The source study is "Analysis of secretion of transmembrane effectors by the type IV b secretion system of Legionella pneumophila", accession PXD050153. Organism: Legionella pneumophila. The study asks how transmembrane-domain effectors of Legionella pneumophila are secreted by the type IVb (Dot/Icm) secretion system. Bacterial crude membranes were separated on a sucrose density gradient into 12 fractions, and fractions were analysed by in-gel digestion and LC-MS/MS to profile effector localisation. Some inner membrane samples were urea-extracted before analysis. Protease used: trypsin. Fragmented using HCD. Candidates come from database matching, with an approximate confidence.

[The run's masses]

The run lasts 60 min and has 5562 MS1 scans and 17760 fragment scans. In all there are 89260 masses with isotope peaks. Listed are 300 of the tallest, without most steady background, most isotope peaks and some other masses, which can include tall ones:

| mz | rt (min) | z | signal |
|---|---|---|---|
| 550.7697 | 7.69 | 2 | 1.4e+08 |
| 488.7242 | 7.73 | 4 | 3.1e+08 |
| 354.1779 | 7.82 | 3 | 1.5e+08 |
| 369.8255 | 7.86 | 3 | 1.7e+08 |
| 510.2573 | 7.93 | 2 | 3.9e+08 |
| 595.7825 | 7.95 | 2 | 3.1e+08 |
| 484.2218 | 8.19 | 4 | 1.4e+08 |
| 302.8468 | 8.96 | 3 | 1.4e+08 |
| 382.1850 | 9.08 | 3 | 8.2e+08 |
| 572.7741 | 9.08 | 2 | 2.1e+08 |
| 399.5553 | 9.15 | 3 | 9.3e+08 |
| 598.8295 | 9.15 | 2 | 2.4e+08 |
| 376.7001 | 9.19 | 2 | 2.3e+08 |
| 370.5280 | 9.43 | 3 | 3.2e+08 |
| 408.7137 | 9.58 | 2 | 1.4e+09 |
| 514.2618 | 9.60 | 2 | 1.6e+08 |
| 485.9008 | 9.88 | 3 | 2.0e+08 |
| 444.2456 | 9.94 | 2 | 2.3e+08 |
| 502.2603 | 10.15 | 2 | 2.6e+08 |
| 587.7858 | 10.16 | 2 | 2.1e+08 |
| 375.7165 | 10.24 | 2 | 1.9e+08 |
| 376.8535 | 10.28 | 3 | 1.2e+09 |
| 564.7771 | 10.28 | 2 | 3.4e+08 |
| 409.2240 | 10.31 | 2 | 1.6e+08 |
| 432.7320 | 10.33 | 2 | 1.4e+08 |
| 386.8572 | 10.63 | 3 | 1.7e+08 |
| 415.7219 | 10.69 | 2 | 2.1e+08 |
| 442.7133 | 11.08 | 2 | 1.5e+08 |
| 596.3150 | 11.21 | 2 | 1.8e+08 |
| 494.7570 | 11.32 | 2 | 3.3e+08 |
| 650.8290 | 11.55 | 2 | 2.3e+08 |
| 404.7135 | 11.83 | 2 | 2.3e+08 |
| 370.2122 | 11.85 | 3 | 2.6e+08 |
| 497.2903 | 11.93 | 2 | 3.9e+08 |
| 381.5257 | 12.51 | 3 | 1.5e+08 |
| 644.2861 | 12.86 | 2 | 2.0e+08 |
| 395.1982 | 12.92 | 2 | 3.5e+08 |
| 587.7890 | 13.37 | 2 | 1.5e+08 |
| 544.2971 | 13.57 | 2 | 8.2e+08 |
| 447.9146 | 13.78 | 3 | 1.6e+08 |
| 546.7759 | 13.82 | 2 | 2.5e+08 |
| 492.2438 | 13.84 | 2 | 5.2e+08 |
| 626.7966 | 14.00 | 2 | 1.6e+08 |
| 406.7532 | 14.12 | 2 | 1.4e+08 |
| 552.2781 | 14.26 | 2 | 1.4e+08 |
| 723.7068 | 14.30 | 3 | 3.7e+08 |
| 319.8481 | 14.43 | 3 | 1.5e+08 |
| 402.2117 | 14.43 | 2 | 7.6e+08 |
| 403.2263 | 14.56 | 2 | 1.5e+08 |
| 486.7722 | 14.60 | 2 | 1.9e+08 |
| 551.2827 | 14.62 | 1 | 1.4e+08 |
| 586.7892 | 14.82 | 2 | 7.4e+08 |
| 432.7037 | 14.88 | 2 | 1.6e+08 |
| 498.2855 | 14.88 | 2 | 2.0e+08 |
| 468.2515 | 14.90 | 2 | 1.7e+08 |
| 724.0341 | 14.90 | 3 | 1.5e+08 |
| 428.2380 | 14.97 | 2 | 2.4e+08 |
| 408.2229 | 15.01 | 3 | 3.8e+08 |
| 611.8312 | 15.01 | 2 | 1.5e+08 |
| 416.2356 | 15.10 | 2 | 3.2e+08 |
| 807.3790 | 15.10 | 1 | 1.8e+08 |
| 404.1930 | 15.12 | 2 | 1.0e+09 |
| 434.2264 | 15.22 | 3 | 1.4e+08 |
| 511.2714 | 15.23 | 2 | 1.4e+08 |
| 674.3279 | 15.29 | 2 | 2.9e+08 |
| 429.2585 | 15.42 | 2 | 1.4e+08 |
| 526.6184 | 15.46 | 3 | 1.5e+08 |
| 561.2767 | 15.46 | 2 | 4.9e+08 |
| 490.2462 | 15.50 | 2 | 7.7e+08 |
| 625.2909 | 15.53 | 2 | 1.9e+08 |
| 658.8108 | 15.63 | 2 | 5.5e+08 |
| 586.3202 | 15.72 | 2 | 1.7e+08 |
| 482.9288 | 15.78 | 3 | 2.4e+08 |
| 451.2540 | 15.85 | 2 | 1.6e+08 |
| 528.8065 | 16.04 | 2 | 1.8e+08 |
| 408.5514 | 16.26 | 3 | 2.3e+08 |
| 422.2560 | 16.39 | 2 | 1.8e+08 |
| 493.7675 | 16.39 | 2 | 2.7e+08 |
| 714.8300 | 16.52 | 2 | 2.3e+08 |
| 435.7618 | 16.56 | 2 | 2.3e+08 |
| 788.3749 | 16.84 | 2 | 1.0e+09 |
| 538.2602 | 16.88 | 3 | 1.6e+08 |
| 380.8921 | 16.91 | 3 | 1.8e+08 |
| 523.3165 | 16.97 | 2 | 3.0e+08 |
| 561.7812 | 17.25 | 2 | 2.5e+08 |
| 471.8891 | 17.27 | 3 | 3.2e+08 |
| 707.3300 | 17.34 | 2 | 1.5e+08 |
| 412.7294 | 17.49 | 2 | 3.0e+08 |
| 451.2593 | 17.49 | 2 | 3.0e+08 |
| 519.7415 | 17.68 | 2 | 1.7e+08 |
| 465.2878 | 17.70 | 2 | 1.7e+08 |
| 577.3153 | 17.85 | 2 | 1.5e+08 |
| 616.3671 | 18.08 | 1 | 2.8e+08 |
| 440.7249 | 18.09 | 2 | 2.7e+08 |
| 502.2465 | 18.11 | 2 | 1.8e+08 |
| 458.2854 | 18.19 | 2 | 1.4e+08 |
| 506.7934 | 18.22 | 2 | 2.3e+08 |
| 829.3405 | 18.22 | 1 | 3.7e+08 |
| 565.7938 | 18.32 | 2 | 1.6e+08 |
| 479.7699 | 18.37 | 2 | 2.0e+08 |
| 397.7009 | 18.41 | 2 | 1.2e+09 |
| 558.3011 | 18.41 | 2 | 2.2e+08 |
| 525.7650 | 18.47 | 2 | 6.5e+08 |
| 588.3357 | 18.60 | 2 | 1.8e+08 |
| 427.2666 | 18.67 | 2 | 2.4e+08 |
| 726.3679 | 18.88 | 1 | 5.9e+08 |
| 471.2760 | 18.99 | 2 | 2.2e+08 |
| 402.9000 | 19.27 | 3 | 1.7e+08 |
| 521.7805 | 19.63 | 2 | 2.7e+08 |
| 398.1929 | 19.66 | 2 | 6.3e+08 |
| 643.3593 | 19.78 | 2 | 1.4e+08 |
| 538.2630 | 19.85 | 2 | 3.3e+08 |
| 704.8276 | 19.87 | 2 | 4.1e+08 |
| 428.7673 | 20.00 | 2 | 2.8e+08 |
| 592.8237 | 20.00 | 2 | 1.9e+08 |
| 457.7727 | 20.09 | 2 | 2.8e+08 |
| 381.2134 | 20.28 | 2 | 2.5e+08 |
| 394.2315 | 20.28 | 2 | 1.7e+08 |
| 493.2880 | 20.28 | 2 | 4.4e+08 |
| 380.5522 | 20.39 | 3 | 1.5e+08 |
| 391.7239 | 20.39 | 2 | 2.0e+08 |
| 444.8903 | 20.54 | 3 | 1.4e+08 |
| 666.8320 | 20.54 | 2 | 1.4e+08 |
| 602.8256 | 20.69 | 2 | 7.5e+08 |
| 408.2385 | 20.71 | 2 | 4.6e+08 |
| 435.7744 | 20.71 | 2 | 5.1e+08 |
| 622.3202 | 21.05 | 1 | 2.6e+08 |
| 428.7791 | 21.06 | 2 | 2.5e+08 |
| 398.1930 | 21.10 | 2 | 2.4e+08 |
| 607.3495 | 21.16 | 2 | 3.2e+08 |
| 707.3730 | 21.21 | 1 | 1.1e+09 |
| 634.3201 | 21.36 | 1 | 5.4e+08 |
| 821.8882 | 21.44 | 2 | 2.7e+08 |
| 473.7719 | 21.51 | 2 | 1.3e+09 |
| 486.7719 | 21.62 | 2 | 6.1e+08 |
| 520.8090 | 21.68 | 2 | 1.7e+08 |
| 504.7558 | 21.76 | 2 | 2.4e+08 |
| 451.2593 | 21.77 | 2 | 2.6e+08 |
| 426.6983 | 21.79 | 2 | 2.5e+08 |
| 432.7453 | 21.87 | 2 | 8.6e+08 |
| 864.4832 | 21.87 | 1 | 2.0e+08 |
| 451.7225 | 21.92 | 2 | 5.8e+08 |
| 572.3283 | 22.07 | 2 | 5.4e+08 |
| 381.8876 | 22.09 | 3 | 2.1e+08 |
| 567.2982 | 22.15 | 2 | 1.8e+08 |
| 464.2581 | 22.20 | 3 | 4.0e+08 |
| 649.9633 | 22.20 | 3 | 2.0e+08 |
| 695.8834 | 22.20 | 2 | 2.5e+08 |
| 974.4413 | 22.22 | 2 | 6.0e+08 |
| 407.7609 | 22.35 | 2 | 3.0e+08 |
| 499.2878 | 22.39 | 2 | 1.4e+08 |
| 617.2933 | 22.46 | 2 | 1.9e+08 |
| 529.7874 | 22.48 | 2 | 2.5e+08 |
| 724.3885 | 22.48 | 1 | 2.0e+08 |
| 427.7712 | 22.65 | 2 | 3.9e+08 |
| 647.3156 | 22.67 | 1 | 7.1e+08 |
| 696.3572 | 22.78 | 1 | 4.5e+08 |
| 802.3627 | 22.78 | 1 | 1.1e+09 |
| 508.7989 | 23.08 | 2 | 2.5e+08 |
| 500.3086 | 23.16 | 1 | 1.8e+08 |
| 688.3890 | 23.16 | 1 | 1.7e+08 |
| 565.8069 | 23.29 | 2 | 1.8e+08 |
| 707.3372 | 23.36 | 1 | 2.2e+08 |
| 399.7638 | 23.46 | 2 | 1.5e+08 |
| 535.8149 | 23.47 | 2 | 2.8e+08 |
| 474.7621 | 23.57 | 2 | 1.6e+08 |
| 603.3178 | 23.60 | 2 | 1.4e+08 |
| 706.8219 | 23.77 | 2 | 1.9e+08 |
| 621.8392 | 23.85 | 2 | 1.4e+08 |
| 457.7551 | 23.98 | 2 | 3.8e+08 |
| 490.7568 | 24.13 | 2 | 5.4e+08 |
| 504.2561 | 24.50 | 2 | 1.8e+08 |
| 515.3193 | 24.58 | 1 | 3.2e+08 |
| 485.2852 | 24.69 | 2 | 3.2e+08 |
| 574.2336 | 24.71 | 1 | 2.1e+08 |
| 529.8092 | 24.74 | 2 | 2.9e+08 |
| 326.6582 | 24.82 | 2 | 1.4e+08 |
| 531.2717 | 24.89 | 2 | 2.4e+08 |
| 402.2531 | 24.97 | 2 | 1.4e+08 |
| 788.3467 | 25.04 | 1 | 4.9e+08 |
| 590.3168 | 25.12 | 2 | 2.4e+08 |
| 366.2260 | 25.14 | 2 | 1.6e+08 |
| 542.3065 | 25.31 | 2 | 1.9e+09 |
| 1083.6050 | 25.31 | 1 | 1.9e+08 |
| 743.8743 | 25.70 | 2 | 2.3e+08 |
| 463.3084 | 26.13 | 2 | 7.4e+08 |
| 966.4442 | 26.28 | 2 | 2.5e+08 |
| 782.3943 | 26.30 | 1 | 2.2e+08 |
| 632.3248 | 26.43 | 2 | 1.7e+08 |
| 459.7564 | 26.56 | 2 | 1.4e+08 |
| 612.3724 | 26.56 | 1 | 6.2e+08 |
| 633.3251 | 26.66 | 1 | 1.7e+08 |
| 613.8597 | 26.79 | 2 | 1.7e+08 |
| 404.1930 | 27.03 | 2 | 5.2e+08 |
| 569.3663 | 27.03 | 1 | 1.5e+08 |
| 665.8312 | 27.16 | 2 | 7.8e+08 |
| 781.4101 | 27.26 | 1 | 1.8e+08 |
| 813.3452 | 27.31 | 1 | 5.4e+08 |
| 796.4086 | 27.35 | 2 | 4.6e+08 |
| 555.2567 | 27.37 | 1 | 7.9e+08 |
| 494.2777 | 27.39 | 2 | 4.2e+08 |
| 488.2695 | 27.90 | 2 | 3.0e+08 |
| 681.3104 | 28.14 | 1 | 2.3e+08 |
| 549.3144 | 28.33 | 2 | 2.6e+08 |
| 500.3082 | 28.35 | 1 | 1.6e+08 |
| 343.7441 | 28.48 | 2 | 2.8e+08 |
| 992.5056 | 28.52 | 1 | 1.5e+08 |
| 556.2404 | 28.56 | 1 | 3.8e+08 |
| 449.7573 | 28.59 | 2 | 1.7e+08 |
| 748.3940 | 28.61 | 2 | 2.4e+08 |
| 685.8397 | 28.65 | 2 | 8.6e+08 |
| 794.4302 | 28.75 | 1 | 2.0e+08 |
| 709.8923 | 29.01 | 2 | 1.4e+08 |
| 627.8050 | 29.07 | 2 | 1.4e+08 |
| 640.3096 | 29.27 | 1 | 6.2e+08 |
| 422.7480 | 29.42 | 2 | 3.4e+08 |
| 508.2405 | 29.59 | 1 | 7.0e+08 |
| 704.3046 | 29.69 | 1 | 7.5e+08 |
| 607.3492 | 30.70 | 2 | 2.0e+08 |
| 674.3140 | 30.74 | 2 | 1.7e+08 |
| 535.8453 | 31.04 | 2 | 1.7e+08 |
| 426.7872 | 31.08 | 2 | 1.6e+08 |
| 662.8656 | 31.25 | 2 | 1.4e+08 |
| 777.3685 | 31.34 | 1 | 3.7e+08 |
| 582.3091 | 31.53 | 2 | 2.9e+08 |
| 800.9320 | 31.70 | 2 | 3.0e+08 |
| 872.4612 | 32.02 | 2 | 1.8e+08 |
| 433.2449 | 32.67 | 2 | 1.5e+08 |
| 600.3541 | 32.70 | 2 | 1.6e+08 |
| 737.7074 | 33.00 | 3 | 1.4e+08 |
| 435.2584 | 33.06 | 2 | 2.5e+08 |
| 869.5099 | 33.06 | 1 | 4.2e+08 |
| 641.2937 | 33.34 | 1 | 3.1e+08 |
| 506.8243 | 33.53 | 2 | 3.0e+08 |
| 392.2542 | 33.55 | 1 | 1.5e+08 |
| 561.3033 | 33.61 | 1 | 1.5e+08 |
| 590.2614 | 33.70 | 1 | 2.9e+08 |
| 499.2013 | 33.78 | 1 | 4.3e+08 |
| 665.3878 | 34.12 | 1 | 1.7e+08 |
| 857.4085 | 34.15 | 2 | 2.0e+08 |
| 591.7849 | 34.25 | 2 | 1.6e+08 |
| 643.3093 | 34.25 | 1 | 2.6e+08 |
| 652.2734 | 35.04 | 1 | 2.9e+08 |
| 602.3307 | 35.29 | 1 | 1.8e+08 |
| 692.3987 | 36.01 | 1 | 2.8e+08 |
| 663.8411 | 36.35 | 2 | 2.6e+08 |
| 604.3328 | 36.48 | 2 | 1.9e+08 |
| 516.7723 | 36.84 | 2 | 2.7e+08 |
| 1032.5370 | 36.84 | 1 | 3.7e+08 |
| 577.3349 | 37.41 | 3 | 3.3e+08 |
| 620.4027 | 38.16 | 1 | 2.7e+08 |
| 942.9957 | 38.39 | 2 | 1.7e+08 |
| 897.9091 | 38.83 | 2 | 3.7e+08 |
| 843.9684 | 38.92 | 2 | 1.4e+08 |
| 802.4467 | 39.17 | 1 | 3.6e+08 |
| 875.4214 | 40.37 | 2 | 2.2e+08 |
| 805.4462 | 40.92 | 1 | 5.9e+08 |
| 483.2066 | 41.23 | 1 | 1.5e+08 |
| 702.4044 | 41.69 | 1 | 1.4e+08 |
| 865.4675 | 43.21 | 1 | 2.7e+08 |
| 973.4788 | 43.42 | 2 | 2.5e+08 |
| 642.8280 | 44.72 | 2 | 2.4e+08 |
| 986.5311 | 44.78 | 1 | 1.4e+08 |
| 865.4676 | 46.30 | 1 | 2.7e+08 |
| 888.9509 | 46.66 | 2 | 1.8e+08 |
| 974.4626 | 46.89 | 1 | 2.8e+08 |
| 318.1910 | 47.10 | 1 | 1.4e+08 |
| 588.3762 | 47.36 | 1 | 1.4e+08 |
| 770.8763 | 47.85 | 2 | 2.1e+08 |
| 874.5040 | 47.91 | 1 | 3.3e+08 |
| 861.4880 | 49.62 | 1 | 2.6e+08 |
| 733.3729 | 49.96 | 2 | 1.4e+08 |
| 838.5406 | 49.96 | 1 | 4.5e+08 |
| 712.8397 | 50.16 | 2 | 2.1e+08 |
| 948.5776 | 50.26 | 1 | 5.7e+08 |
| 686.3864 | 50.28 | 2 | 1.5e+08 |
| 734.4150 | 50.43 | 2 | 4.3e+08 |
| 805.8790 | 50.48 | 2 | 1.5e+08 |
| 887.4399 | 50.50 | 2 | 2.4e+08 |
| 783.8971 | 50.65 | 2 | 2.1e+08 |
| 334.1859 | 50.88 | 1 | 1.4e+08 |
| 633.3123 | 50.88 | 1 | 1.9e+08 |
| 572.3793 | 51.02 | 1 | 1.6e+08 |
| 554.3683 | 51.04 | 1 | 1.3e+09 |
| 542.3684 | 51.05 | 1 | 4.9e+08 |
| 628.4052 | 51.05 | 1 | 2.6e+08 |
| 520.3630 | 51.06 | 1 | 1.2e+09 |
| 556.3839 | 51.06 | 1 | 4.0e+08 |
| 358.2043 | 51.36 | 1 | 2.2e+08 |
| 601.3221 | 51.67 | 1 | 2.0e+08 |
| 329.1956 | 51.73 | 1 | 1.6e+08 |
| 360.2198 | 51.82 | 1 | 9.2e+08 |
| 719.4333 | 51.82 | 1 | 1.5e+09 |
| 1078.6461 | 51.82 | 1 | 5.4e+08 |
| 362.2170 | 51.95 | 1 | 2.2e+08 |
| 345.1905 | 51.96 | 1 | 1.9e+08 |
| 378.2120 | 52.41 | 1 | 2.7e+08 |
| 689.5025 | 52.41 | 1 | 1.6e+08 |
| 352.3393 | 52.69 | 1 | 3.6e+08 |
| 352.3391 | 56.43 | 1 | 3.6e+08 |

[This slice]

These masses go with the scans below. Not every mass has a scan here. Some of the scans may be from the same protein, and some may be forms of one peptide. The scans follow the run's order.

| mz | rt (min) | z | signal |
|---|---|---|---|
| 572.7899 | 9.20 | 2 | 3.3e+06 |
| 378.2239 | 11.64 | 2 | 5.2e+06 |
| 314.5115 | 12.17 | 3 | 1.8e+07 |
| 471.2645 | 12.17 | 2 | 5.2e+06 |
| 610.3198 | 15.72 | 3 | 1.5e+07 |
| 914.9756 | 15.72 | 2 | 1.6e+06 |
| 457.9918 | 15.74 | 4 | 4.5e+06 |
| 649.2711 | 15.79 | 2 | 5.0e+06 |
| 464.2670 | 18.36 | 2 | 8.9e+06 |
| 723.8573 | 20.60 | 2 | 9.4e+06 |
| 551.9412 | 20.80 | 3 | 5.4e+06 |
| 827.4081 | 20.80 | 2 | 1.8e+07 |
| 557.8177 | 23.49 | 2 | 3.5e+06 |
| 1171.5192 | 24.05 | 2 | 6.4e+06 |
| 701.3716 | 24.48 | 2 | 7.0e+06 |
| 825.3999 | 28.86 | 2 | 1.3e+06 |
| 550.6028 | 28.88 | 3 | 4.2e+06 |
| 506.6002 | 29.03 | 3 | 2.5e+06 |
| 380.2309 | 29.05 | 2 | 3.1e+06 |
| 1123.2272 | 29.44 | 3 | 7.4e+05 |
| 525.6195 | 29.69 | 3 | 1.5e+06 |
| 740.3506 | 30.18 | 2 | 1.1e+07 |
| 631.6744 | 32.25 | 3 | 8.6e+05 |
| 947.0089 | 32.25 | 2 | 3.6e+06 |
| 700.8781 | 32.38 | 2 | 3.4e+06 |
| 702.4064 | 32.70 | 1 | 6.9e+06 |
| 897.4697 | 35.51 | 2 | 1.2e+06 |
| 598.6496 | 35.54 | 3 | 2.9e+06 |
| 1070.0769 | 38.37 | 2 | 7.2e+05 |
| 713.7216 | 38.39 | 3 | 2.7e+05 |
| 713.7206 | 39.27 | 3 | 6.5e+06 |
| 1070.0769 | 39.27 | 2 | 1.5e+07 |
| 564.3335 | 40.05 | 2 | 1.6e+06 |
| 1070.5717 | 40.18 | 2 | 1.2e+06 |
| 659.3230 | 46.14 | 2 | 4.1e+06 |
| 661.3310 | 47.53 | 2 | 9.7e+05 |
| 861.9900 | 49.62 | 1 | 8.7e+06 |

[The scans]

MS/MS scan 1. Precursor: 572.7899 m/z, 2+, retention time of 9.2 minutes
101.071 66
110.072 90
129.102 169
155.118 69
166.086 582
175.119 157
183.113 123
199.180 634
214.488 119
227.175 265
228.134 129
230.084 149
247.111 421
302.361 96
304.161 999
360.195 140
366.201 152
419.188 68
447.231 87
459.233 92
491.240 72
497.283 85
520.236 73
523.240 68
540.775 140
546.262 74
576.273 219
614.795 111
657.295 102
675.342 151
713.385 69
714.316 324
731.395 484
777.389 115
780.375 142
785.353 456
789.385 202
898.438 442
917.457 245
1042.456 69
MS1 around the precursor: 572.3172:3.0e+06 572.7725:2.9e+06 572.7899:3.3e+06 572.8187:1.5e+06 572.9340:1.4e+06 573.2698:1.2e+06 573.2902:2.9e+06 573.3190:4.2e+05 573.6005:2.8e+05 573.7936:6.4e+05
Sequence: LNQNVENTGR (prob. 99%)
Source protein: Lpg2527 family Dot/Icm T4SS effector (C3927_12730, A0AAN5PCW8)
What each peak is:
175.12	y1
447.23	y4
576.27	y5
675.34	y6
789.39	y7
228.13	b2
101.07	immonium Q
Another precursor seems to contribute: VM(ox)IAGHTDER (2+, m/z 572.77): b2 247.11, y2 304.16, b3 360.20, y3 419.19, y4 520.24, y5 657.30, y6 714.32, y7 785.35, y8 898.44

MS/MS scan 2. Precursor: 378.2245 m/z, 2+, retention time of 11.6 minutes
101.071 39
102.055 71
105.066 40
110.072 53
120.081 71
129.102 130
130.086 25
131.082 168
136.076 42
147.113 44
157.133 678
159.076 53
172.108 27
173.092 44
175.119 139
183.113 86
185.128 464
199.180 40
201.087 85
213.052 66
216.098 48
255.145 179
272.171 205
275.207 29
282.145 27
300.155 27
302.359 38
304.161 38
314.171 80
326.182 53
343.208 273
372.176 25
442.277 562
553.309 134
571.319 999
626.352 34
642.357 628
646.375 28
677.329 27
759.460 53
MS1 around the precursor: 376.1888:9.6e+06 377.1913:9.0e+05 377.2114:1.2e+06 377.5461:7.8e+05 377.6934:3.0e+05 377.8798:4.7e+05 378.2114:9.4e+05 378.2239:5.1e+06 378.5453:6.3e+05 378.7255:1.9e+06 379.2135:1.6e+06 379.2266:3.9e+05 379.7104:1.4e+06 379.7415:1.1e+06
Sequence: LAEVAPR (prob. 99%)
Source protein: Lpg2527 family Dot/Icm T4SS effector (C3927_12730, A0AAN5PCW8)
What each peak is:
175.12	y1
272.17	y2
343.21	y3
442.28	y4
571.32	y5
642.36	y6
185.13	b2
314.17	b3
255.15	y2-NH3
326.18	y3-NH3
553.31	y5-H2O
157.13	a2
173.09	AE-CO internal
201.09	AE internal
282.15	AEV-H2O internal
300.16	AEV internal
102.06	immonium E

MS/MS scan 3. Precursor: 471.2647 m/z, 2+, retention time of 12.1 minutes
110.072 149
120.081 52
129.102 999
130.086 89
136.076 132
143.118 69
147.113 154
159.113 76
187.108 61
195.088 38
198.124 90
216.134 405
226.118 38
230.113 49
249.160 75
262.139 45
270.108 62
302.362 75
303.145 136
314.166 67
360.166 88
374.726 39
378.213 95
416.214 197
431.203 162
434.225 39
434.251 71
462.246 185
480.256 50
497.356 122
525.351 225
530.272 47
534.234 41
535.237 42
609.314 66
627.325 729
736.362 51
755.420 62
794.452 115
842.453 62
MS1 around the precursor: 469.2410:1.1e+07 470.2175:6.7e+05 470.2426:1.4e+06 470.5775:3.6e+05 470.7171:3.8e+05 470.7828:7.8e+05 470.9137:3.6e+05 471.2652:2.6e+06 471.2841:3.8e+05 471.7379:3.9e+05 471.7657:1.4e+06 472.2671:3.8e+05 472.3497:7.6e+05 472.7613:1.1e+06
Sequence: VSKPVAGHF (prob. 99%)
Source protein: Large ribosomal subunit protein uL3 (rplC, Q5ZYP3)
What each peak is:
303.15	y2
360.17	y3
431.20	y4
530.27	y5
627.33	y6
314.17	y6 2+
755.42	y7
378.21	y7 2+
842.45	y8
187.11	b2
159.11	a2
462.25	PVAGH internal
110.07	immonium H
120.08	immonium F

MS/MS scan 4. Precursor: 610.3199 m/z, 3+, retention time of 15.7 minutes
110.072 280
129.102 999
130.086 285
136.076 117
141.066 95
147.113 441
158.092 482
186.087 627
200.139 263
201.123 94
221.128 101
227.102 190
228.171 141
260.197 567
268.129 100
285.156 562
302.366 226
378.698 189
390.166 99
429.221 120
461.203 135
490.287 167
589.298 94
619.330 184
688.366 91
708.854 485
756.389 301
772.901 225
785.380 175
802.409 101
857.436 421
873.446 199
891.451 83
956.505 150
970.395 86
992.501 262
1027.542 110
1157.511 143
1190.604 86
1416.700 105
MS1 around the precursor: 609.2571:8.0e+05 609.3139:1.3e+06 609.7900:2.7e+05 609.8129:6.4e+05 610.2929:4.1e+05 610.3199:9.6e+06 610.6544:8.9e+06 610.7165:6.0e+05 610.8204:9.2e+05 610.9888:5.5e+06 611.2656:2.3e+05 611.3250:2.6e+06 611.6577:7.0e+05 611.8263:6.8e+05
Sequence: NAVKPEYAVTHETEIK (prob. 99%)
Source protein: Lpg2527 family Dot/Icm T4SS effector (C3927_12730, A0AAN5PCW8)
What each peak is:
147.11	y1
260.20	y2
490.29	y4
619.33	y5
756.39	y6
378.70	y6 2+
857.44	y7
429.22	y7 2+
956.51	y8
1027.54	y9
1190.60	y10
1416.70	y12
708.85	y12 2+
772.90	y13 2+
186.09	b2
285.16	b3
802.41	b7
873.45	b8
785.38	b14 2+
129.10	y1-H2O
130.09	y1-NH3
268.13	b3-NH3
158.09	a2
201.12	VT internal
227.10	PE internal
228.17	VK internal
390.17	PEY internal
461.20	PEYA internal
110.07	immonium H
136.08	immonium Y

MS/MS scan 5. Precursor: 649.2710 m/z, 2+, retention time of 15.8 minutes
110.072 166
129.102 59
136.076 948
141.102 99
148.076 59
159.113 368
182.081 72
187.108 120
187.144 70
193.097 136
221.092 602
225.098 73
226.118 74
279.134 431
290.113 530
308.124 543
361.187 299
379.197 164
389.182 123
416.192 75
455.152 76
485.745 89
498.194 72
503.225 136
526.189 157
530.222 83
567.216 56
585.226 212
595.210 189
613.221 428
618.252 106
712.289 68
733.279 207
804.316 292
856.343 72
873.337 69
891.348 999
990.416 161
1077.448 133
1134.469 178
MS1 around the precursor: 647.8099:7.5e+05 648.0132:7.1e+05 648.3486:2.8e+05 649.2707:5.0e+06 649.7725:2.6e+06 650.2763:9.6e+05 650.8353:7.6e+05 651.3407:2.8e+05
Sequence: YGSVSADDSHPY (prob. 99%)
Source protein: Cation transporter (JBJ86_09680, A0AAN5PHP8)
What each peak is:
182.08	y1
279.13	y2
416.19	y3
503.23	y4
618.25	y5
733.28	y6
804.32	y7
891.35	y8
990.42	y9
1077.45	y10
1134.47	y11
221.09	b2
308.12	b3
873.34	y8-H2O
530.22	y10-H2O 2+
290.11	b3-H2O
389.18	b4-H2O
193.10	a2
159.11	SV-CO internal
187.11	SV internal
225.10	SH internal
455.15	DDSH internal
110.07	immonium H
136.08	immonium Y

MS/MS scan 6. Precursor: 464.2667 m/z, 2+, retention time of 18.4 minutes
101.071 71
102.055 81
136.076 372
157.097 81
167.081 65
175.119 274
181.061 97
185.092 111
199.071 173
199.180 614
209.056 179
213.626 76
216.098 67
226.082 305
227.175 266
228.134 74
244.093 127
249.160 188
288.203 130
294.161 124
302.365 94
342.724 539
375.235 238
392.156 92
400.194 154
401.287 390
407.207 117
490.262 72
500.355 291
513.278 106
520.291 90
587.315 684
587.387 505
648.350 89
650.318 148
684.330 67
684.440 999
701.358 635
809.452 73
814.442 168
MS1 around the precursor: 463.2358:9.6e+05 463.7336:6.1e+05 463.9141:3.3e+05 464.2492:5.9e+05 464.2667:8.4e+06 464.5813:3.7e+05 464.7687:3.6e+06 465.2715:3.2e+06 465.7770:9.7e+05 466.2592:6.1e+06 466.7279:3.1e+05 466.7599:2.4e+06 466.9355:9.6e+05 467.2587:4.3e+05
Sequence: ILNPDLSR (prob. 98%)
Source protein: Flagellar motor protein MotD (C3928_08945, A0A2S6EYD0)
What each peak is:
175.12	y1
375.24	y3
490.26	y4
587.32	y5
294.16	y5 2+
701.36	y6
814.44	y7
227.18	b2
684.33	y6-NH3
199.18	a2

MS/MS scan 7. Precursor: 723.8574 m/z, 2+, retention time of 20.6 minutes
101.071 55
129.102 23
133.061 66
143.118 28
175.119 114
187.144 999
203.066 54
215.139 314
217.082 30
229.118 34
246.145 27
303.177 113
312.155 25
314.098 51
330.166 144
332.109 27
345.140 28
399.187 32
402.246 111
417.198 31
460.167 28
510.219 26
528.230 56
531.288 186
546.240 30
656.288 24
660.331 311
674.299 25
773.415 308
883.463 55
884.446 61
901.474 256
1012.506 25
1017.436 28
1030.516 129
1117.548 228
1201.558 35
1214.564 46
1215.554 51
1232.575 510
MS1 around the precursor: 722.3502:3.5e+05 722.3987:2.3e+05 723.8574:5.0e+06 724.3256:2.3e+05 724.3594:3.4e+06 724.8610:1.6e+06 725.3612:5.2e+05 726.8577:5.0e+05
Sequence: TLDSEQLEEVQR (prob. 99%)
Source protein: Lpg2527 family Dot/Icm T4SS effector (C3927_12730, A0AAN5PCW8)
What each peak is:
175.12	y1
303.18	y2
402.25	y3
531.29	y4
660.33	y5
773.42	y6
901.47	y7
1030.52	y8
1117.55	y9
1232.58	y10
215.14	b2
330.17	b3
417.20	b4
546.24	b5
674.30	b6
883.46	y7-H2O
884.45	y7-NH3
1012.51	y8-H2O
1214.56	y10-H2O
1215.55	y10-NH3
312.16	b3-H2O
399.19	b4-H2O
528.23	b5-H2O
656.29	b6-H2O
187.14	a2
203.07	DS internal
217.08	SE internal
229.12	LD internal
314.10	DSE-H2O internal
332.11	DSE internal
345.14	SEQ internal
460.17	DSEQ internal
101.07	immonium Q

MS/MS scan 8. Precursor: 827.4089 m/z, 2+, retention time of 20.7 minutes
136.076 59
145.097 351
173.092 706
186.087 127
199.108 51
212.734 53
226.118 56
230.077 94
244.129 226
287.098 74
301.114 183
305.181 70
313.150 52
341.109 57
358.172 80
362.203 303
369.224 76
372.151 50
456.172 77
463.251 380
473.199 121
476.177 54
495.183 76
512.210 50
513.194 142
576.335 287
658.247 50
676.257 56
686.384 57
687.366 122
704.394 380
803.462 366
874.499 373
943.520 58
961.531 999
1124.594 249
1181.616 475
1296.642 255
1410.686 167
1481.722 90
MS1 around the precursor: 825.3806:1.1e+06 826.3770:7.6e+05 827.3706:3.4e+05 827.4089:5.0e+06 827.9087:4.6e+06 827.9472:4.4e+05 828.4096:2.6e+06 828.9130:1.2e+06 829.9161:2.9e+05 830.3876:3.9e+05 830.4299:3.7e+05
Sequence: TAANDGYSAVQLTGGTK (prob. 99%)
Source protein: Large ribosomal subunit protein uL3 (rplC, Q5ZYP3)
What each peak is:
305.18	y3
362.20	y4
463.25	y5
576.34	y6
704.39	y7
803.46	y8
874.50	y9
961.53	y10
1124.59	y11
1181.62	y12
1296.64	y13
1410.69	y14
1481.72	y15
173.09	b2
244.13	b3
358.17	b4
473.20	b5
686.38	y7-H2O
687.37	y7-NH3
943.52	y10-H2O
226.12	b3-H2O
456.17	b5-NH3
512.21	b6-H2O
513.19	b6-NH3
676.26	b7-NH3
145.10	a2
186.09	AN internal
230.08	ND internal
287.10	NDG internal
301.11	AND internal
372.15	AAND internal
136.08	immonium Y

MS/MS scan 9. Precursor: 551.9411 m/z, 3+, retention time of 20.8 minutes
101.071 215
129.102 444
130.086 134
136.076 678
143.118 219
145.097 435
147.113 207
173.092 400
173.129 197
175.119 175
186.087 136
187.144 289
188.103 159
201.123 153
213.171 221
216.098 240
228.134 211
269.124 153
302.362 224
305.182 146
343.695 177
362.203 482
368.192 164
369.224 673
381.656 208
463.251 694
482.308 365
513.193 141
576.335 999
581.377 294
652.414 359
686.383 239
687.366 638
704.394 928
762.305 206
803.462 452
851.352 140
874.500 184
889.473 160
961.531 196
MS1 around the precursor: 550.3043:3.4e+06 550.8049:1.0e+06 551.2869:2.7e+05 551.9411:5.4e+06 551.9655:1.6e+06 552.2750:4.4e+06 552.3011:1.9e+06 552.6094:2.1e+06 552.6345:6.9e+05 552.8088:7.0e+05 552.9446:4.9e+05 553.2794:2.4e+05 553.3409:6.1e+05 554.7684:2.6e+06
Same neutral mass as scan 8, at another charge and at about the same time. Recurring here: scan 8's y3, y4, y5, y6, y7, y8, y9 and y10.
Sequence: TAANDGYSAVQLTGGTK (prob. 99%)
Source protein: Large ribosomal subunit protein uL3 (rplC, Q5ZYP3)
What each peak is:
147.11	y1
305.18	y3
362.20	y4
463.25	y5
576.34	y6
704.39	y7
803.46	y8
874.50	y9
961.53	y10
173.09	b2
851.35	b9
129.10	y1-H2O
130.09	y1-NH3
686.38	y7-H2O
687.37	y7-NH3
343.70	y7-H2O 2+
513.19	b6-NH3
762.31	b8-H2O
145.10	a2
186.09	AN internal
216.10	TGG internal
228.13	VQ internal
101.07	immonium Q
136.08	immonium Y

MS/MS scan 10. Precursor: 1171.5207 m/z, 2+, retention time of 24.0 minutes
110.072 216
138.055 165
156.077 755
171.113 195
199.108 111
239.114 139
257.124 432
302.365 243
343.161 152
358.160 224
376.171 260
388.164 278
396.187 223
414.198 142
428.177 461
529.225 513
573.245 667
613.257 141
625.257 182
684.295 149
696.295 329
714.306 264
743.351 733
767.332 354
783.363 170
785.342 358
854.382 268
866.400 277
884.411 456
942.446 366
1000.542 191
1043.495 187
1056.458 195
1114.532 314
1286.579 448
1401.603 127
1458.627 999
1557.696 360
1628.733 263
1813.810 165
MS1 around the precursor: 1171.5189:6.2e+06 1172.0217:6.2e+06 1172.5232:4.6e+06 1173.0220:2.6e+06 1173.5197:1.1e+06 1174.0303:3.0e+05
Sequence: unknown

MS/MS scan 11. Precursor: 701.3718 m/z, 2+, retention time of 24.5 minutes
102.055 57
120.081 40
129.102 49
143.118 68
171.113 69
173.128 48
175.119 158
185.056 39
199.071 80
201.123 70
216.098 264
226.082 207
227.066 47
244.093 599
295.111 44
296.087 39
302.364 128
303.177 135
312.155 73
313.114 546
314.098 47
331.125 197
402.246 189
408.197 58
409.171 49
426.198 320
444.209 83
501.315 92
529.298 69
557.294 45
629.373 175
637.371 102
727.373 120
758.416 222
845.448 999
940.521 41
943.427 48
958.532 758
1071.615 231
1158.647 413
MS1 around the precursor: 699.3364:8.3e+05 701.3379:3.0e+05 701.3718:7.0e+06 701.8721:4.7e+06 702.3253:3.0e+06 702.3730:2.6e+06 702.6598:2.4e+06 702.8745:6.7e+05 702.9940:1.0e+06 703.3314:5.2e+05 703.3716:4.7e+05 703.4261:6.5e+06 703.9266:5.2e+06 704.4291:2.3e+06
Sequence: NESLLSEQVVQR (prob. 99%)
Source protein: Lpg2527 family Dot/Icm T4SS effector (C3927_12730, A0AAN5PCW8)
What each peak is:
175.12	y1
303.18	y2
402.25	y3
501.32	y4
629.37	y5
758.42	y6
845.45	y7
958.53	y8
1071.62	y9
1158.65	y10
244.09	b2
331.13	b3
444.21	b4
557.29	b5
940.52	y8-H2O
226.08	b2-H2O
227.07	b2-NH3
313.11	b3-H2O
314.10	b3-NH3
426.20	b4-H2O
216.10	a2
529.30	a5
173.13	SL-CO internal
201.12	SL internal
102.06	immonium E

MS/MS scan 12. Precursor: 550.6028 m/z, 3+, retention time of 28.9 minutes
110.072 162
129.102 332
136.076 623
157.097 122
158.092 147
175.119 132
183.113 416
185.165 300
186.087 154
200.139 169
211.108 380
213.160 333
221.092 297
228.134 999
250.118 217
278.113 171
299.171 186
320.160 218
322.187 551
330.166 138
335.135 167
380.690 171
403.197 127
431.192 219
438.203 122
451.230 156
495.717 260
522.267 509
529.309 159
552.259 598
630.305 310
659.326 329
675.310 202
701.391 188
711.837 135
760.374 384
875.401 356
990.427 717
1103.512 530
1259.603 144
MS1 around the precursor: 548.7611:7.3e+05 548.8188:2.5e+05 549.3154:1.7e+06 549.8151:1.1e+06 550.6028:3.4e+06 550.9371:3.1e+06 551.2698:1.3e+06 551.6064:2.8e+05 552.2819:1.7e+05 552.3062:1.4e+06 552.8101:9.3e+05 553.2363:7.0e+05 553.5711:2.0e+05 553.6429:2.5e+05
Sequence: LNYGVLDDTHAEFR (prob. 99%)
Source protein: Lpg2527 family Dot/Icm T4SS effector (C3927_12730, A0AAN5PCW8)
What each peak is:
175.12	y1
322.19	y2
451.23	y3
522.27	y4
659.33	y5
330.17	y5 2+
760.37	y6
380.69	y6 2+
875.40	y7
438.20	y7 2+
990.43	y8
495.72	y8 2+
1103.51	y9
552.26	y9 2+
1259.60	y11
630.31	y11 2+
711.84	y12 2+
228.13	b2
158.09	y1-NH3
211.11	b2-NH3
431.19	b4-NH3
200.14	a2
129.10	GV-CO internal
157.10	GV internal
185.17	VL-CO internal
213.16	VL internal
221.09	YG internal
250.12	NY-CO internal
278.11	NY internal
320.16	YGV internal
335.14	NYG internal
110.07	immonium H
136.08	immonium Y

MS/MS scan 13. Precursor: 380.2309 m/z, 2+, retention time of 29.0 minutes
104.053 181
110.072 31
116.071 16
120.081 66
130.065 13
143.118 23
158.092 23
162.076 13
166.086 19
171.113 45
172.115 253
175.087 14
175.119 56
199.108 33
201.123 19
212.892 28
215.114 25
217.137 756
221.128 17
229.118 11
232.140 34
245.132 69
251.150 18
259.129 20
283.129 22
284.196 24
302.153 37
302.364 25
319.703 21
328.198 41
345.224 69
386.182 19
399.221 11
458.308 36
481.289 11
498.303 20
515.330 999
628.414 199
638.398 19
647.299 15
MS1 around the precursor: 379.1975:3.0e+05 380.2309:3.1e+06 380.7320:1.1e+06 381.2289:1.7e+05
Sequence: MIGLLGR (prob. 99%)
Source protein: Large ribosomal subunit protein uL3 (rplC, Q5ZYP3)
What each peak is:
175.12	y1
232.14	y2
345.22	y3
458.31	y4
515.33	y5
628.41	y6
245.13	b2
302.15	b3
158.09	y1-NH3
215.11	y2-NH3
328.20	y3-NH3
498.30	y5-NH3
217.14	a2
143.12	IG-CO internal
171.11	IG internal
284.20	IGL internal
104.05	immonium M

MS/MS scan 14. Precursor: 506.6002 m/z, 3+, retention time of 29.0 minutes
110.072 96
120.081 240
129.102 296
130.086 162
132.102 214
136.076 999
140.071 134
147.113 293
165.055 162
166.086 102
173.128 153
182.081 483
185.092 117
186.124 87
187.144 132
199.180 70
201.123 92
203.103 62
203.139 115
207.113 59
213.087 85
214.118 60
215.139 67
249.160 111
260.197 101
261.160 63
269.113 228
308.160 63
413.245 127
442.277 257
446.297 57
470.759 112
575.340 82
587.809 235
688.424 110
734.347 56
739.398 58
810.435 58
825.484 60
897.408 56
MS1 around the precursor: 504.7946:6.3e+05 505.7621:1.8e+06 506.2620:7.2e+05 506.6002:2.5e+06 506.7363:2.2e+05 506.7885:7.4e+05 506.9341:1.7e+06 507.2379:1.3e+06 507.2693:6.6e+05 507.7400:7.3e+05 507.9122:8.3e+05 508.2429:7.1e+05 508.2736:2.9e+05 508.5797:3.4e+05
Sequence: ETLYADHLESVIK (prob. 99%)
Source protein: Lpg2527 family Dot/Icm T4SS effector (C3927_12730, A0AAN5PCW8)
What each peak is:
147.11	y1
260.20	y2
446.30	y4
575.34	y5
688.42	y6
825.48	y7
413.25	y7 2+
470.76	y8 2+
587.81	y10 2+
129.10	y1-H2O
130.09	y1-NH3
215.14	y4-NH3 2+
213.09	b2-H2O
203.10	a2
110.07	immonium H
136.08	immonium Y

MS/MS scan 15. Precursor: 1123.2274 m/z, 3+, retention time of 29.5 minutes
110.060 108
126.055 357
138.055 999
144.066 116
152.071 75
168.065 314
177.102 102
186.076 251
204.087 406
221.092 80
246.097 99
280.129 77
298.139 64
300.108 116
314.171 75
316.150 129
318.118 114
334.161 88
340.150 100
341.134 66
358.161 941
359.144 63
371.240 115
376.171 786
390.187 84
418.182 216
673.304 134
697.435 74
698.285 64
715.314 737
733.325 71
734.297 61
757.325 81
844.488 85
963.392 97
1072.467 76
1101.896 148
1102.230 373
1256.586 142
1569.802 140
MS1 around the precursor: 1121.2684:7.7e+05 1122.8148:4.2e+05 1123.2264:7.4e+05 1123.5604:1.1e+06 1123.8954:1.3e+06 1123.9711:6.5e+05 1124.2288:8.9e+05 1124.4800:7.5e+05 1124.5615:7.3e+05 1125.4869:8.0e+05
Sequence: SREELGNTPSANPGIM(ox)KPNSPNFTDNLVPVR (prob. 60%)
Source protein: Lpg2527 family Dot/Icm T4SS effector (C3927_12730, A0AAN5PCW8), if the peptide is right
What each peak is:
371.24	y3
697.44	y6
1569.80	y14
1256.59	b12
1101.90	p-CH4SO 3+
1102.23	p-CH4SO 3+ M+1

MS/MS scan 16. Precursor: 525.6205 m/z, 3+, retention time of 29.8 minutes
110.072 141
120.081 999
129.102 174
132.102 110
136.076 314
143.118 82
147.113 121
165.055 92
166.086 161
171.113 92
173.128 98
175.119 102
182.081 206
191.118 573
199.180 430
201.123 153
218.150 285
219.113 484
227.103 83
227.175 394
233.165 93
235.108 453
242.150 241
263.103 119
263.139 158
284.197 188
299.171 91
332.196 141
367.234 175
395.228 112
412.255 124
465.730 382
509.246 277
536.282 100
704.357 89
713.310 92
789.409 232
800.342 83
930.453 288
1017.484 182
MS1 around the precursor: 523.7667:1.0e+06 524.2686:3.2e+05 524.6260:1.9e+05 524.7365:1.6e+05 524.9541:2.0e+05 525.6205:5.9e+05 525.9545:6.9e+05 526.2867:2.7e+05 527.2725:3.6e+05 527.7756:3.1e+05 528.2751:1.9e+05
Sequence: AFILLSPEADKGDAK (prob. 99%)
Source protein: Dot/Icm type IV secretion system effector LpnE (hcpC_2, A0A378K6I4)
What each peak is:
147.11	y1
218.15	y2
704.36	y7
930.45	y9
465.73	y9 2+
1017.48	y10
509.25	y10 2+
219.11	b2
332.20	b3
129.10	y1-H2O
201.12	y2-NH3
191.12	a2
199.18	IL-CO internal
227.10	PE internal
227.18	IL internal
120.08	immonium F

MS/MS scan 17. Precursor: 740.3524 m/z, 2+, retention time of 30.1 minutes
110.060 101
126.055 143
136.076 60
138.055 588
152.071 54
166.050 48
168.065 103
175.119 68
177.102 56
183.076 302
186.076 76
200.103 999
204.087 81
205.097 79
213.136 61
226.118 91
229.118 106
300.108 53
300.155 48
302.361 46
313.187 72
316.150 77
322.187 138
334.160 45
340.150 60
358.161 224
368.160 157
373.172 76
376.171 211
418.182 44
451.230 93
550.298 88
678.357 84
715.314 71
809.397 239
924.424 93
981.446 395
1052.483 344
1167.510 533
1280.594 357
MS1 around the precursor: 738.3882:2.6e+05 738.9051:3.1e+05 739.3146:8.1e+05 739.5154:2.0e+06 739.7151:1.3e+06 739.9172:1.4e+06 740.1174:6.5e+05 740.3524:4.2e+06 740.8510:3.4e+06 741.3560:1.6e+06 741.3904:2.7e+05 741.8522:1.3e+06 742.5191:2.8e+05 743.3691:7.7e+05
Sequence: AQIDAGDMQVEFR (prob. 99%)
Source protein: Large ribosomal subunit protein uL3 (rplC, Q5ZYP3)
What each peak is:
175.12	y1
322.19	y2
451.23	y3
550.30	y4
678.36	y5
809.40	y6
924.42	y7
981.45	y8
1052.48	y9
1167.51	y10
1280.59	y11
200.10	b2
313.19	b3
183.08	b2-NH3
229.12	ID internal
300.16	IDA internal

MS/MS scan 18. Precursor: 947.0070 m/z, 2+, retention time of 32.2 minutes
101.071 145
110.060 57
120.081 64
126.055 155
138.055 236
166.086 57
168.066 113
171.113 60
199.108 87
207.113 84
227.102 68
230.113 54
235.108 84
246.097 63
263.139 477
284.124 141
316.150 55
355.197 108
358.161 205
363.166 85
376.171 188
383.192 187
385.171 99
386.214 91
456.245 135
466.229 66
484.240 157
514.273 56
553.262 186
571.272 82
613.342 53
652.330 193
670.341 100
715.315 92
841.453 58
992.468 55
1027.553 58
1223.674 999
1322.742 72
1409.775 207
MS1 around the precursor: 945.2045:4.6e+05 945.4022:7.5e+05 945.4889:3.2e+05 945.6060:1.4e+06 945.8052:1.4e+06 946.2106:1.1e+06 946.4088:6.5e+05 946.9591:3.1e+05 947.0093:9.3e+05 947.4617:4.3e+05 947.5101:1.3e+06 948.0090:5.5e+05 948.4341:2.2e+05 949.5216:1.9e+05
Sequence: TPEGVSVPVSVVEVQPNR (prob. 99%)
Source protein: Large ribosomal subunit protein uL3 (rplC, Q5ZYP3)
What each peak is:
386.21	y3
514.27	y4
613.34	y5
841.45	y7
1027.55	y9
1223.67	y11
1322.74	y12
1409.78	y13
199.11	b2
385.17	b4
484.24	b5
571.27	b6
670.34	b7
466.23	b5-H2O
553.26	b6-H2O
652.33	b7-H2O
171.11	a2
456.25	a5
227.10	PE internal
284.12	PEG internal
383.19	PEGV internal
101.07	immonium Q

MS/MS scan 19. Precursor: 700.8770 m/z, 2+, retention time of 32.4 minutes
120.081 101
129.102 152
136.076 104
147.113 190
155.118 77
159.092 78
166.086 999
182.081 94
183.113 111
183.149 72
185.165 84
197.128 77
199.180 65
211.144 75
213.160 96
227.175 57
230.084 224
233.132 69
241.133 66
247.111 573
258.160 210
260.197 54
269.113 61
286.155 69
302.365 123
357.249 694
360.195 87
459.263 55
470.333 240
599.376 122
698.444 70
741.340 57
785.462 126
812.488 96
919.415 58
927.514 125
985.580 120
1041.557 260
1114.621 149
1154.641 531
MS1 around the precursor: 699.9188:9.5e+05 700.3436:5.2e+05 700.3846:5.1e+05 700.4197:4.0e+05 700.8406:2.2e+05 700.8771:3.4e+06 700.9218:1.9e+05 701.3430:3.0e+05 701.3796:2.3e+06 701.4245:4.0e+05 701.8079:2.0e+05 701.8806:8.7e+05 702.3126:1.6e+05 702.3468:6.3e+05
Sequence: VM(ox)LNDNVELPLK (prob. 99%)
Source protein: Lpg2527 family Dot/Icm T4SS effector (C3927_12730, A0AAN5PCW8)
What each peak is:
147.11	y1
260.20	y2
357.25	y3
470.33	y4
599.38	y5
698.44	y6
812.49	y7
927.51	y8
1041.56	y9
1154.64	y10
247.11	b2
360.20	b3
129.10	y1-H2O
183.11	b2-CH4SO
183.15	LP-CO internal
211.14	LP internal

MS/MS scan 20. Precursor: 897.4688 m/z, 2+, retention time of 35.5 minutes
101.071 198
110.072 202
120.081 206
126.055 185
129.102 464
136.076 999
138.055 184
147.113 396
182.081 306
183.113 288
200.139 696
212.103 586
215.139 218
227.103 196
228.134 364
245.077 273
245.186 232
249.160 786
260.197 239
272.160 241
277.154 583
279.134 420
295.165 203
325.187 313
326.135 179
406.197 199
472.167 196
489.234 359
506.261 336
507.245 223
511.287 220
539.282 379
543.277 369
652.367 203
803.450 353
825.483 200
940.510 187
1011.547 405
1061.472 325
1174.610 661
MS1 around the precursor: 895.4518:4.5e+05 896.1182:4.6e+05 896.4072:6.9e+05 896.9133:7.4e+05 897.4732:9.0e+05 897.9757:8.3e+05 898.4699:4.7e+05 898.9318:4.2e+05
Compared with scan 14, this peptide measures about 276.14 Da heavier. Shared peaks include scan 14's y1, y2 and y7.
Sequence: LYETLYADHLESVIK (prob. 99%)
Source protein: Lpg2527 family Dot/Icm T4SS effector (C3927_12730, A0AAN5PCW8)
What each peak is:
147.11	y1
260.20	y2
825.48	y7
940.51	y8
1011.55	y9
1174.61	y10
277.15	b2
406.20	b3
507.25	b4
129.10	y1-H2O
489.23	b4-H2O
249.16	a2
215.14	TL internal
110.07	immonium H
136.08	immonium Y

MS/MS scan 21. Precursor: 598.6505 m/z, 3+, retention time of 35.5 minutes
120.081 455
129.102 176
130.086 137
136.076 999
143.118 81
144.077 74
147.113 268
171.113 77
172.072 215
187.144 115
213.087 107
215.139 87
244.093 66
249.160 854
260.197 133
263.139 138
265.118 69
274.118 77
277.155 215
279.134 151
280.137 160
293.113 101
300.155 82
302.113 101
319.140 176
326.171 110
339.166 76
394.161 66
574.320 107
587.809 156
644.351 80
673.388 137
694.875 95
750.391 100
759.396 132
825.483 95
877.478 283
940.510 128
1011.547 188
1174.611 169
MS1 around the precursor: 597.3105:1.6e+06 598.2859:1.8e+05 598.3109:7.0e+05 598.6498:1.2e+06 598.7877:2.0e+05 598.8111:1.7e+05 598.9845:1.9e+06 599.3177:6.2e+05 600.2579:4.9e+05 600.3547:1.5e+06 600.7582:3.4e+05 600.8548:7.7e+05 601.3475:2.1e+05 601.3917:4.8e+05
Same neutral mass as scan 20, in a different charge state and at about the same time. Recurring here: that scan's b2, y1, y2, y7, y8, y9 and y10.
Sequence: LYETLYADHLESVIK (prob. 99%)
Source protein: Lpg2527 family Dot/Icm T4SS effector (C3927_12730, A0AAN5PCW8)
What each peak is:
147.11	y1
260.20	y2
825.48	y7
940.51	y8
1011.55	y9
1174.61	y10
587.81	y10 2+
644.35	y11 2+
694.88	y12 2+
759.40	y13 2+
277.16	b2
129.10	y1-H2O
130.09	y1-NH3
215.14	y4-NH3 2+
750.39	y13-H2O 2+
249.16	a2
265.12	YE-CO internal
293.11	YE internal
394.16	YET internal
136.08	immonium Y

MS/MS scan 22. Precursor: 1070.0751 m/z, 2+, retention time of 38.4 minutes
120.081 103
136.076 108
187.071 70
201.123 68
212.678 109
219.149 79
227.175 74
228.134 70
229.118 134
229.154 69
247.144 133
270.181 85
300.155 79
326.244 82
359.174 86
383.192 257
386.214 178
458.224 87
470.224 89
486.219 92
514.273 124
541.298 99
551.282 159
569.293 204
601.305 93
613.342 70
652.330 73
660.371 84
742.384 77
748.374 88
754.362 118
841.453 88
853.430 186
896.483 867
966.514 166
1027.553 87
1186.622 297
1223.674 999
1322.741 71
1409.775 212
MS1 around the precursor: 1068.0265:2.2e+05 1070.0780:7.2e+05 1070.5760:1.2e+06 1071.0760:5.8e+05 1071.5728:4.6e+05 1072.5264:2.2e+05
Against scan 18, the neutral mass is about 246.14 Da heavier. Shared peaks include scan 18's y3, y4, y5, y7, y9, y11, y12 and y13.
Sequence: VFTPEGVSVPVSVVEVQPNR (prob. 99%)
Source protein: Large ribosomal subunit protein uL3 (rplC, Q5ZYP3)
What each peak is:
386.21	y3
514.27	y4
613.34	y5
742.38	y6
841.45	y7
1027.55	y9
1223.67	y11
1322.74	y12
1409.78	y13
896.48	y17 2+
247.14	b2
219.15	a2
187.07	EG internal
201.12	VE-CO internal
228.13	VQ internal
229.12	VE internal
383.19	PEGV internal
470.22	PEGVS internal
569.29	PEGVSV internal
120.08	immonium F

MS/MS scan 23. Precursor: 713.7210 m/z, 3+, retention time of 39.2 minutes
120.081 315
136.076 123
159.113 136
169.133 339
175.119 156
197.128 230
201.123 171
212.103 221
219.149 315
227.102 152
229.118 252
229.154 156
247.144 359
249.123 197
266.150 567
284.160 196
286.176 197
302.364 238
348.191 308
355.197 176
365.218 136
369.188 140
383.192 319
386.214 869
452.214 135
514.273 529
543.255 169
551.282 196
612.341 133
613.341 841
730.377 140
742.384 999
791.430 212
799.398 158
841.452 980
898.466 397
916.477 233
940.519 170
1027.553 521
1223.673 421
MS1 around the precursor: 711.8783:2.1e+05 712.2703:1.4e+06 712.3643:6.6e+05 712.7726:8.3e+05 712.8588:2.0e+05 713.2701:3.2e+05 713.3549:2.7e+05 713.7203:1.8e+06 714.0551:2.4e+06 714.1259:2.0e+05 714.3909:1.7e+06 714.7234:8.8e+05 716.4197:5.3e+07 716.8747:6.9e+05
Same neutral mass as scan 22, in a different charge state. The peaks in common include scan 22's b2, y3, y4, y5, y6, y7, y9 and y11.
Sequence: VFTPEGVSVPVSVVEVQPNR (prob. 99%)
Source protein: Large ribosomal subunit protein uL3 (rplC, Q5ZYP3)
What each peak is:
175.12	y1
386.21	y3
514.27	y4
613.34	y5
742.38	y6
841.45	y7
940.52	y8
1027.55	y9
1223.67	y11
612.34	y11 2+
247.14	b2
348.19	b3
730.38	b7
916.48	b9
369.19	y3-NH3
799.40	b8-H2O
898.47	b9-H2O
219.15	a2
169.13	VP-CO internal
197.13	VP internal
201.12	VE-CO internal
212.10	PN internal
227.10	PE internal
229.12	VE internal
249.12	FT internal
266.15	SVP-H2O internal
284.16	SVP internal
286.18	VSV internal
383.19	PEGV internal
120.08	immonium F

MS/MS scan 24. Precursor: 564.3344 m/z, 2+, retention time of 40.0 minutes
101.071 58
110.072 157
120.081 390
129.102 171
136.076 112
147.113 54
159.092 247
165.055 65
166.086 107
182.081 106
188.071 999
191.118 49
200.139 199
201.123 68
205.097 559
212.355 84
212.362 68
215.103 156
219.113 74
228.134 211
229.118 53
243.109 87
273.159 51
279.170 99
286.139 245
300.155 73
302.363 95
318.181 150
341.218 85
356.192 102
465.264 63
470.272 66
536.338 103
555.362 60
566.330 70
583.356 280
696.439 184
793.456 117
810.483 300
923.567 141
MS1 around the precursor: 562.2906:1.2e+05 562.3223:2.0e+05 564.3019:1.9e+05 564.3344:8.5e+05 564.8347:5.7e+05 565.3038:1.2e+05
Sequence: KVNQIINLW (prob. 99%)
Source protein: Lpg2527 family Dot/Icm T4SS effector (C3927_12730, A0AAN5PCW8)
What each peak is:
205.10	y1
318.18	y2
470.27	b4
583.36	b5
696.44	b6
810.48	b7
923.57	b8
566.33	b5-NH3
793.46	b7-NH3
555.36	a5
341.22	IIN internal
356.19	NQI internal
101.07	immonium Q
159.09	immonium W

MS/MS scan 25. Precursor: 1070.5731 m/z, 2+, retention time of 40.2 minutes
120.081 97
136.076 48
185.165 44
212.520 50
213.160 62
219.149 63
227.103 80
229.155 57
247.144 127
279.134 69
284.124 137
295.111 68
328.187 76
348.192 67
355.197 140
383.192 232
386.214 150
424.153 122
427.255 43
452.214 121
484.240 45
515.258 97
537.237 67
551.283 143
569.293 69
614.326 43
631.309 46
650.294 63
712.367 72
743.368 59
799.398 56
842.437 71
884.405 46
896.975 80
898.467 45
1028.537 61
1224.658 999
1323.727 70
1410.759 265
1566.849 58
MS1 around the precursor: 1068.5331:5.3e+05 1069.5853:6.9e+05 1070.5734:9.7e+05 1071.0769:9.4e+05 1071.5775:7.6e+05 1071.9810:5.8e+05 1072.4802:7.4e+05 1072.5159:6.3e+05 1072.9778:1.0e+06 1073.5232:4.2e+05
Relative to scan 23, this peptide measures about 0.99 Da heavier. Recurring here: scan 23's b2, b3 and y3. Shifted by that mass: that scan's y4 to 515.26, y5 to 614.33, y6 to 743.37, y7 to 842.44, y9 to 1028.54.
Sequence: VFTPEGVSVPVSVVEVQ(deam)PNR (prob. 99%)
Source protein: Large ribosomal subunit protein uL3 (rplC, Q5ZYP3)
What each peak is:
386.21	y3
515.26	y4
614.33	y5
743.37	y6
842.44	y7
1028.54	y9
1224.66	y11
1323.73	y12
1410.76	y13
1566.85	y15
896.98	y17 2+
247.14	b2
348.19	b3
631.31	b6
712.37	b7-H2O
799.40	b8-H2O
898.47	b9-H2O
219.15	a2
227.10	PE internal
284.12	PEG internal
328.19	VVE internal
383.19	PEGV internal
427.26	VVEV internal
569.29	PEGVSV internal
120.08	immonium F

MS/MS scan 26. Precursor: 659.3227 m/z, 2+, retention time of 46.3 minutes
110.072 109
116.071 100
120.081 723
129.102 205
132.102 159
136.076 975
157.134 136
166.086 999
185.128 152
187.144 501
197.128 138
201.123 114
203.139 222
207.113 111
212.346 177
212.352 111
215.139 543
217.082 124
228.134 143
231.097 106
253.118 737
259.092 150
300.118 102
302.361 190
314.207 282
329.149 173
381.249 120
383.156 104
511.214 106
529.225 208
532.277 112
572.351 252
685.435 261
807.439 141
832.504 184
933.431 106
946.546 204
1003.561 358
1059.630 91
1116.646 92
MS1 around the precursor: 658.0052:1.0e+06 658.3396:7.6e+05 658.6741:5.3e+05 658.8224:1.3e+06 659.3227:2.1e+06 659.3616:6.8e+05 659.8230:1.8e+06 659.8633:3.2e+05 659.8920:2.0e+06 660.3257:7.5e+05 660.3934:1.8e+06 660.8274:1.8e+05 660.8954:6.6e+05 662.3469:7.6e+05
Sequence: no peptide assigned

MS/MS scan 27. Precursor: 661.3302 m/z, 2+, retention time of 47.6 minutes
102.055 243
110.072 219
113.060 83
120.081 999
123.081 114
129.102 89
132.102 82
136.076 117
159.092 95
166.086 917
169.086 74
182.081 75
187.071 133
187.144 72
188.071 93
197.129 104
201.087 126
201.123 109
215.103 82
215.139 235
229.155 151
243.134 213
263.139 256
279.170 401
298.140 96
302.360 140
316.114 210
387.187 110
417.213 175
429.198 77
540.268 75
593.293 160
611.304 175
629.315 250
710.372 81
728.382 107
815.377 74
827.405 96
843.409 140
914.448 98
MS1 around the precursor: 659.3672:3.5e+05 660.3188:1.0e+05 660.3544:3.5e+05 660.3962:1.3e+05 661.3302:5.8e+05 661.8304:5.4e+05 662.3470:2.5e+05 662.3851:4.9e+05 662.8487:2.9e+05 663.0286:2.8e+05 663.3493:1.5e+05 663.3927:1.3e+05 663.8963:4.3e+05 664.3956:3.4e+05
Sequence: ELVDTAVDAELF (prob. 99%)
Source protein: Cation transporter (JBJ86_09680, A0AAN5PHP8)
What each peak is:
166.09	y1
279.17	y2
243.13	b2
629.32	b6
728.38	b7
843.41	b8
914.45	b9
540.27	b5-H2O
611.30	b6-H2O
710.37	b7-H2O
102.06	a1
215.14	a2
187.07	DA internal
201.09	AE internal
215.10	VD internal
316.11	DAE internal
387.19	VDTA internal
429.20	DAEL internal
120.08	immonium F

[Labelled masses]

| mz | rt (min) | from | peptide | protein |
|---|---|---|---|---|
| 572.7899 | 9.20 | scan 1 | LNQNVENTGR | Lpg2527 family Dot/Icm T4SS effector (A0AAN5PCW8) |
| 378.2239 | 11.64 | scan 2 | LAEVAPR | Lpg2527 family Dot/Icm T4SS effector (A0AAN5PCW8) |
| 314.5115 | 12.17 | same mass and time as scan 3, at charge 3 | VSKPVAGHF | rplC |
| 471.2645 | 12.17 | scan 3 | VSKPVAGHF | rplC |
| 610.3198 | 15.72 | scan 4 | NAVKPEYAVTHETEIK | Lpg2527 family Dot/Icm T4SS effector (A0AAN5PCW8) |
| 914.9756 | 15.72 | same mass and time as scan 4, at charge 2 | NAVKPEYAVTHETEIK | Lpg2527 family Dot/Icm T4SS effector (A0AAN5PCW8) |
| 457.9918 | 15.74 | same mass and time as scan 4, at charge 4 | NAVKPEYAVTHETEIK | Lpg2527 family Dot/Icm T4SS effector (A0AAN5PCW8) |
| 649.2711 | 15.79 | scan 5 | YGSVSADDSHPY | Cation transporter (A0AAN5PHP8) |
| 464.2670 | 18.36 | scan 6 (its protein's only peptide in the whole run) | ILNPDLSR | Flagellar motor protein MotD (A0A2S6EYD0) (rests on one peptide) |
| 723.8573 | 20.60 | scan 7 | TLDSEQLEEVQR | Lpg2527 family Dot/Icm T4SS effector (A0AAN5PCW8) |
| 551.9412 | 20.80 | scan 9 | TAANDGYSAVQLTGGTK | rplC |
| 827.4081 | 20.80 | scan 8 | TAANDGYSAVQLTGGTK | rplC |
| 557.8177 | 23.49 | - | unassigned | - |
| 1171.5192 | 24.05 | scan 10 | unassigned | - |
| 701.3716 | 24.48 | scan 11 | NESLLSEQVVQR | Lpg2527 family Dot/Icm T4SS effector (A0AAN5PCW8) |
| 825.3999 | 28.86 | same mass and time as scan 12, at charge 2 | LNYGVLDDTHAEFR | Lpg2527 family Dot/Icm T4SS effector (A0AAN5PCW8) |
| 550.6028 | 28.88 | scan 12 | LNYGVLDDTHAEFR | Lpg2527 family Dot/Icm T4SS effector (A0AAN5PCW8) |
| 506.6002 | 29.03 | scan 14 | ETLYADHLESVIK | Lpg2527 family Dot/Icm T4SS effector (A0AAN5PCW8) |
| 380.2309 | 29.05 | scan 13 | MIGLLGR | rplC |
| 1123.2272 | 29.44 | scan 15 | SREELGNTPSANPGIM(ox)KPNSPNFTDNLVPVR (uncertain) | Lpg2527 family Dot/Icm T4SS effector (A0AAN5PCW8), if the peptide is right |
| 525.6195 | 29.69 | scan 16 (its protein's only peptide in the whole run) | AFILLSPEADKGDAK | Dot/Icm type IV secretion system effector LpnE (A0A378K6I4) (rests on one peptide) |
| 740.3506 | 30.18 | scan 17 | AQIDAGDMQVEFR | rplC |
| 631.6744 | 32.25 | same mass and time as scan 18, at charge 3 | TPEGVSVPVSVVEVQPNR | rplC |
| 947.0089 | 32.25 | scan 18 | TPEGVSVPVSVVEVQPNR | rplC |
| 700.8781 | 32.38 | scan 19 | VM(ox)LNDNVELPLK | Lpg2527 family Dot/Icm T4SS effector (A0AAN5PCW8) |
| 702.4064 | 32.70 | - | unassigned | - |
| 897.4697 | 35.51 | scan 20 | LYETLYADHLESVIK | Lpg2527 family Dot/Icm T4SS effector (A0AAN5PCW8) |
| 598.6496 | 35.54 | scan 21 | LYETLYADHLESVIK | Lpg2527 family Dot/Icm T4SS effector (A0AAN5PCW8) |
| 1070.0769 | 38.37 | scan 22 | VFTPEGVSVPVSVVEVQPNR | rplC |
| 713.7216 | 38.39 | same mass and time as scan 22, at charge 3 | VFTPEGVSVPVSVVEVQPNR | rplC |
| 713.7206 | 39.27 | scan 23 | VFTPEGVSVPVSVVEVQPNR | rplC |
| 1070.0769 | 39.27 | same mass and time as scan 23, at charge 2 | VFTPEGVSVPVSVVEVQPNR | rplC |
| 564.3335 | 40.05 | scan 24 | KVNQIINLW | Lpg2527 family Dot/Icm T4SS effector (A0AAN5PCW8) |
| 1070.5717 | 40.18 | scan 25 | VFTPEGVSVPVSVVEVQ(deam)PNR | rplC |
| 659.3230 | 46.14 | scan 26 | unassigned | - |
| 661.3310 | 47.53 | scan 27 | ELVDTAVDAELF | Cation transporter (A0AAN5PHP8) |
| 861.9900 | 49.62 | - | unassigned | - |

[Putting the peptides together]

- Scans 1, 2, 4, 7, 11, 12, 14, 19, 20, 21 and 24: 10 peptides of Lpg2527 family Dot/Icm T4SS effector (C3927_12730, A0AAN5PCW8). These scans cover residues 90-108, 121-135, 151-166, 179-190, 287-295, 330-343, 386-395 and 538-549 of its 558 residues. Scan 15 may belong here too.
- Scans 3, 8, 9, 13, 17, 18, 22, 23 and 25: 6 peptides of Large ribosomal subunit protein uL3 (rplC, Q5ZYP3). These scans cover residues 2-8, 15-34, 40-56, 61-69 and 72-84 of its 216 residues.
- Scans 5 and 27: 2 peptides of Cation transporter (JBJ86_09680, A0AAN5PHP8). These scans cover residues 70-81 and 212-223 of its 387 residues.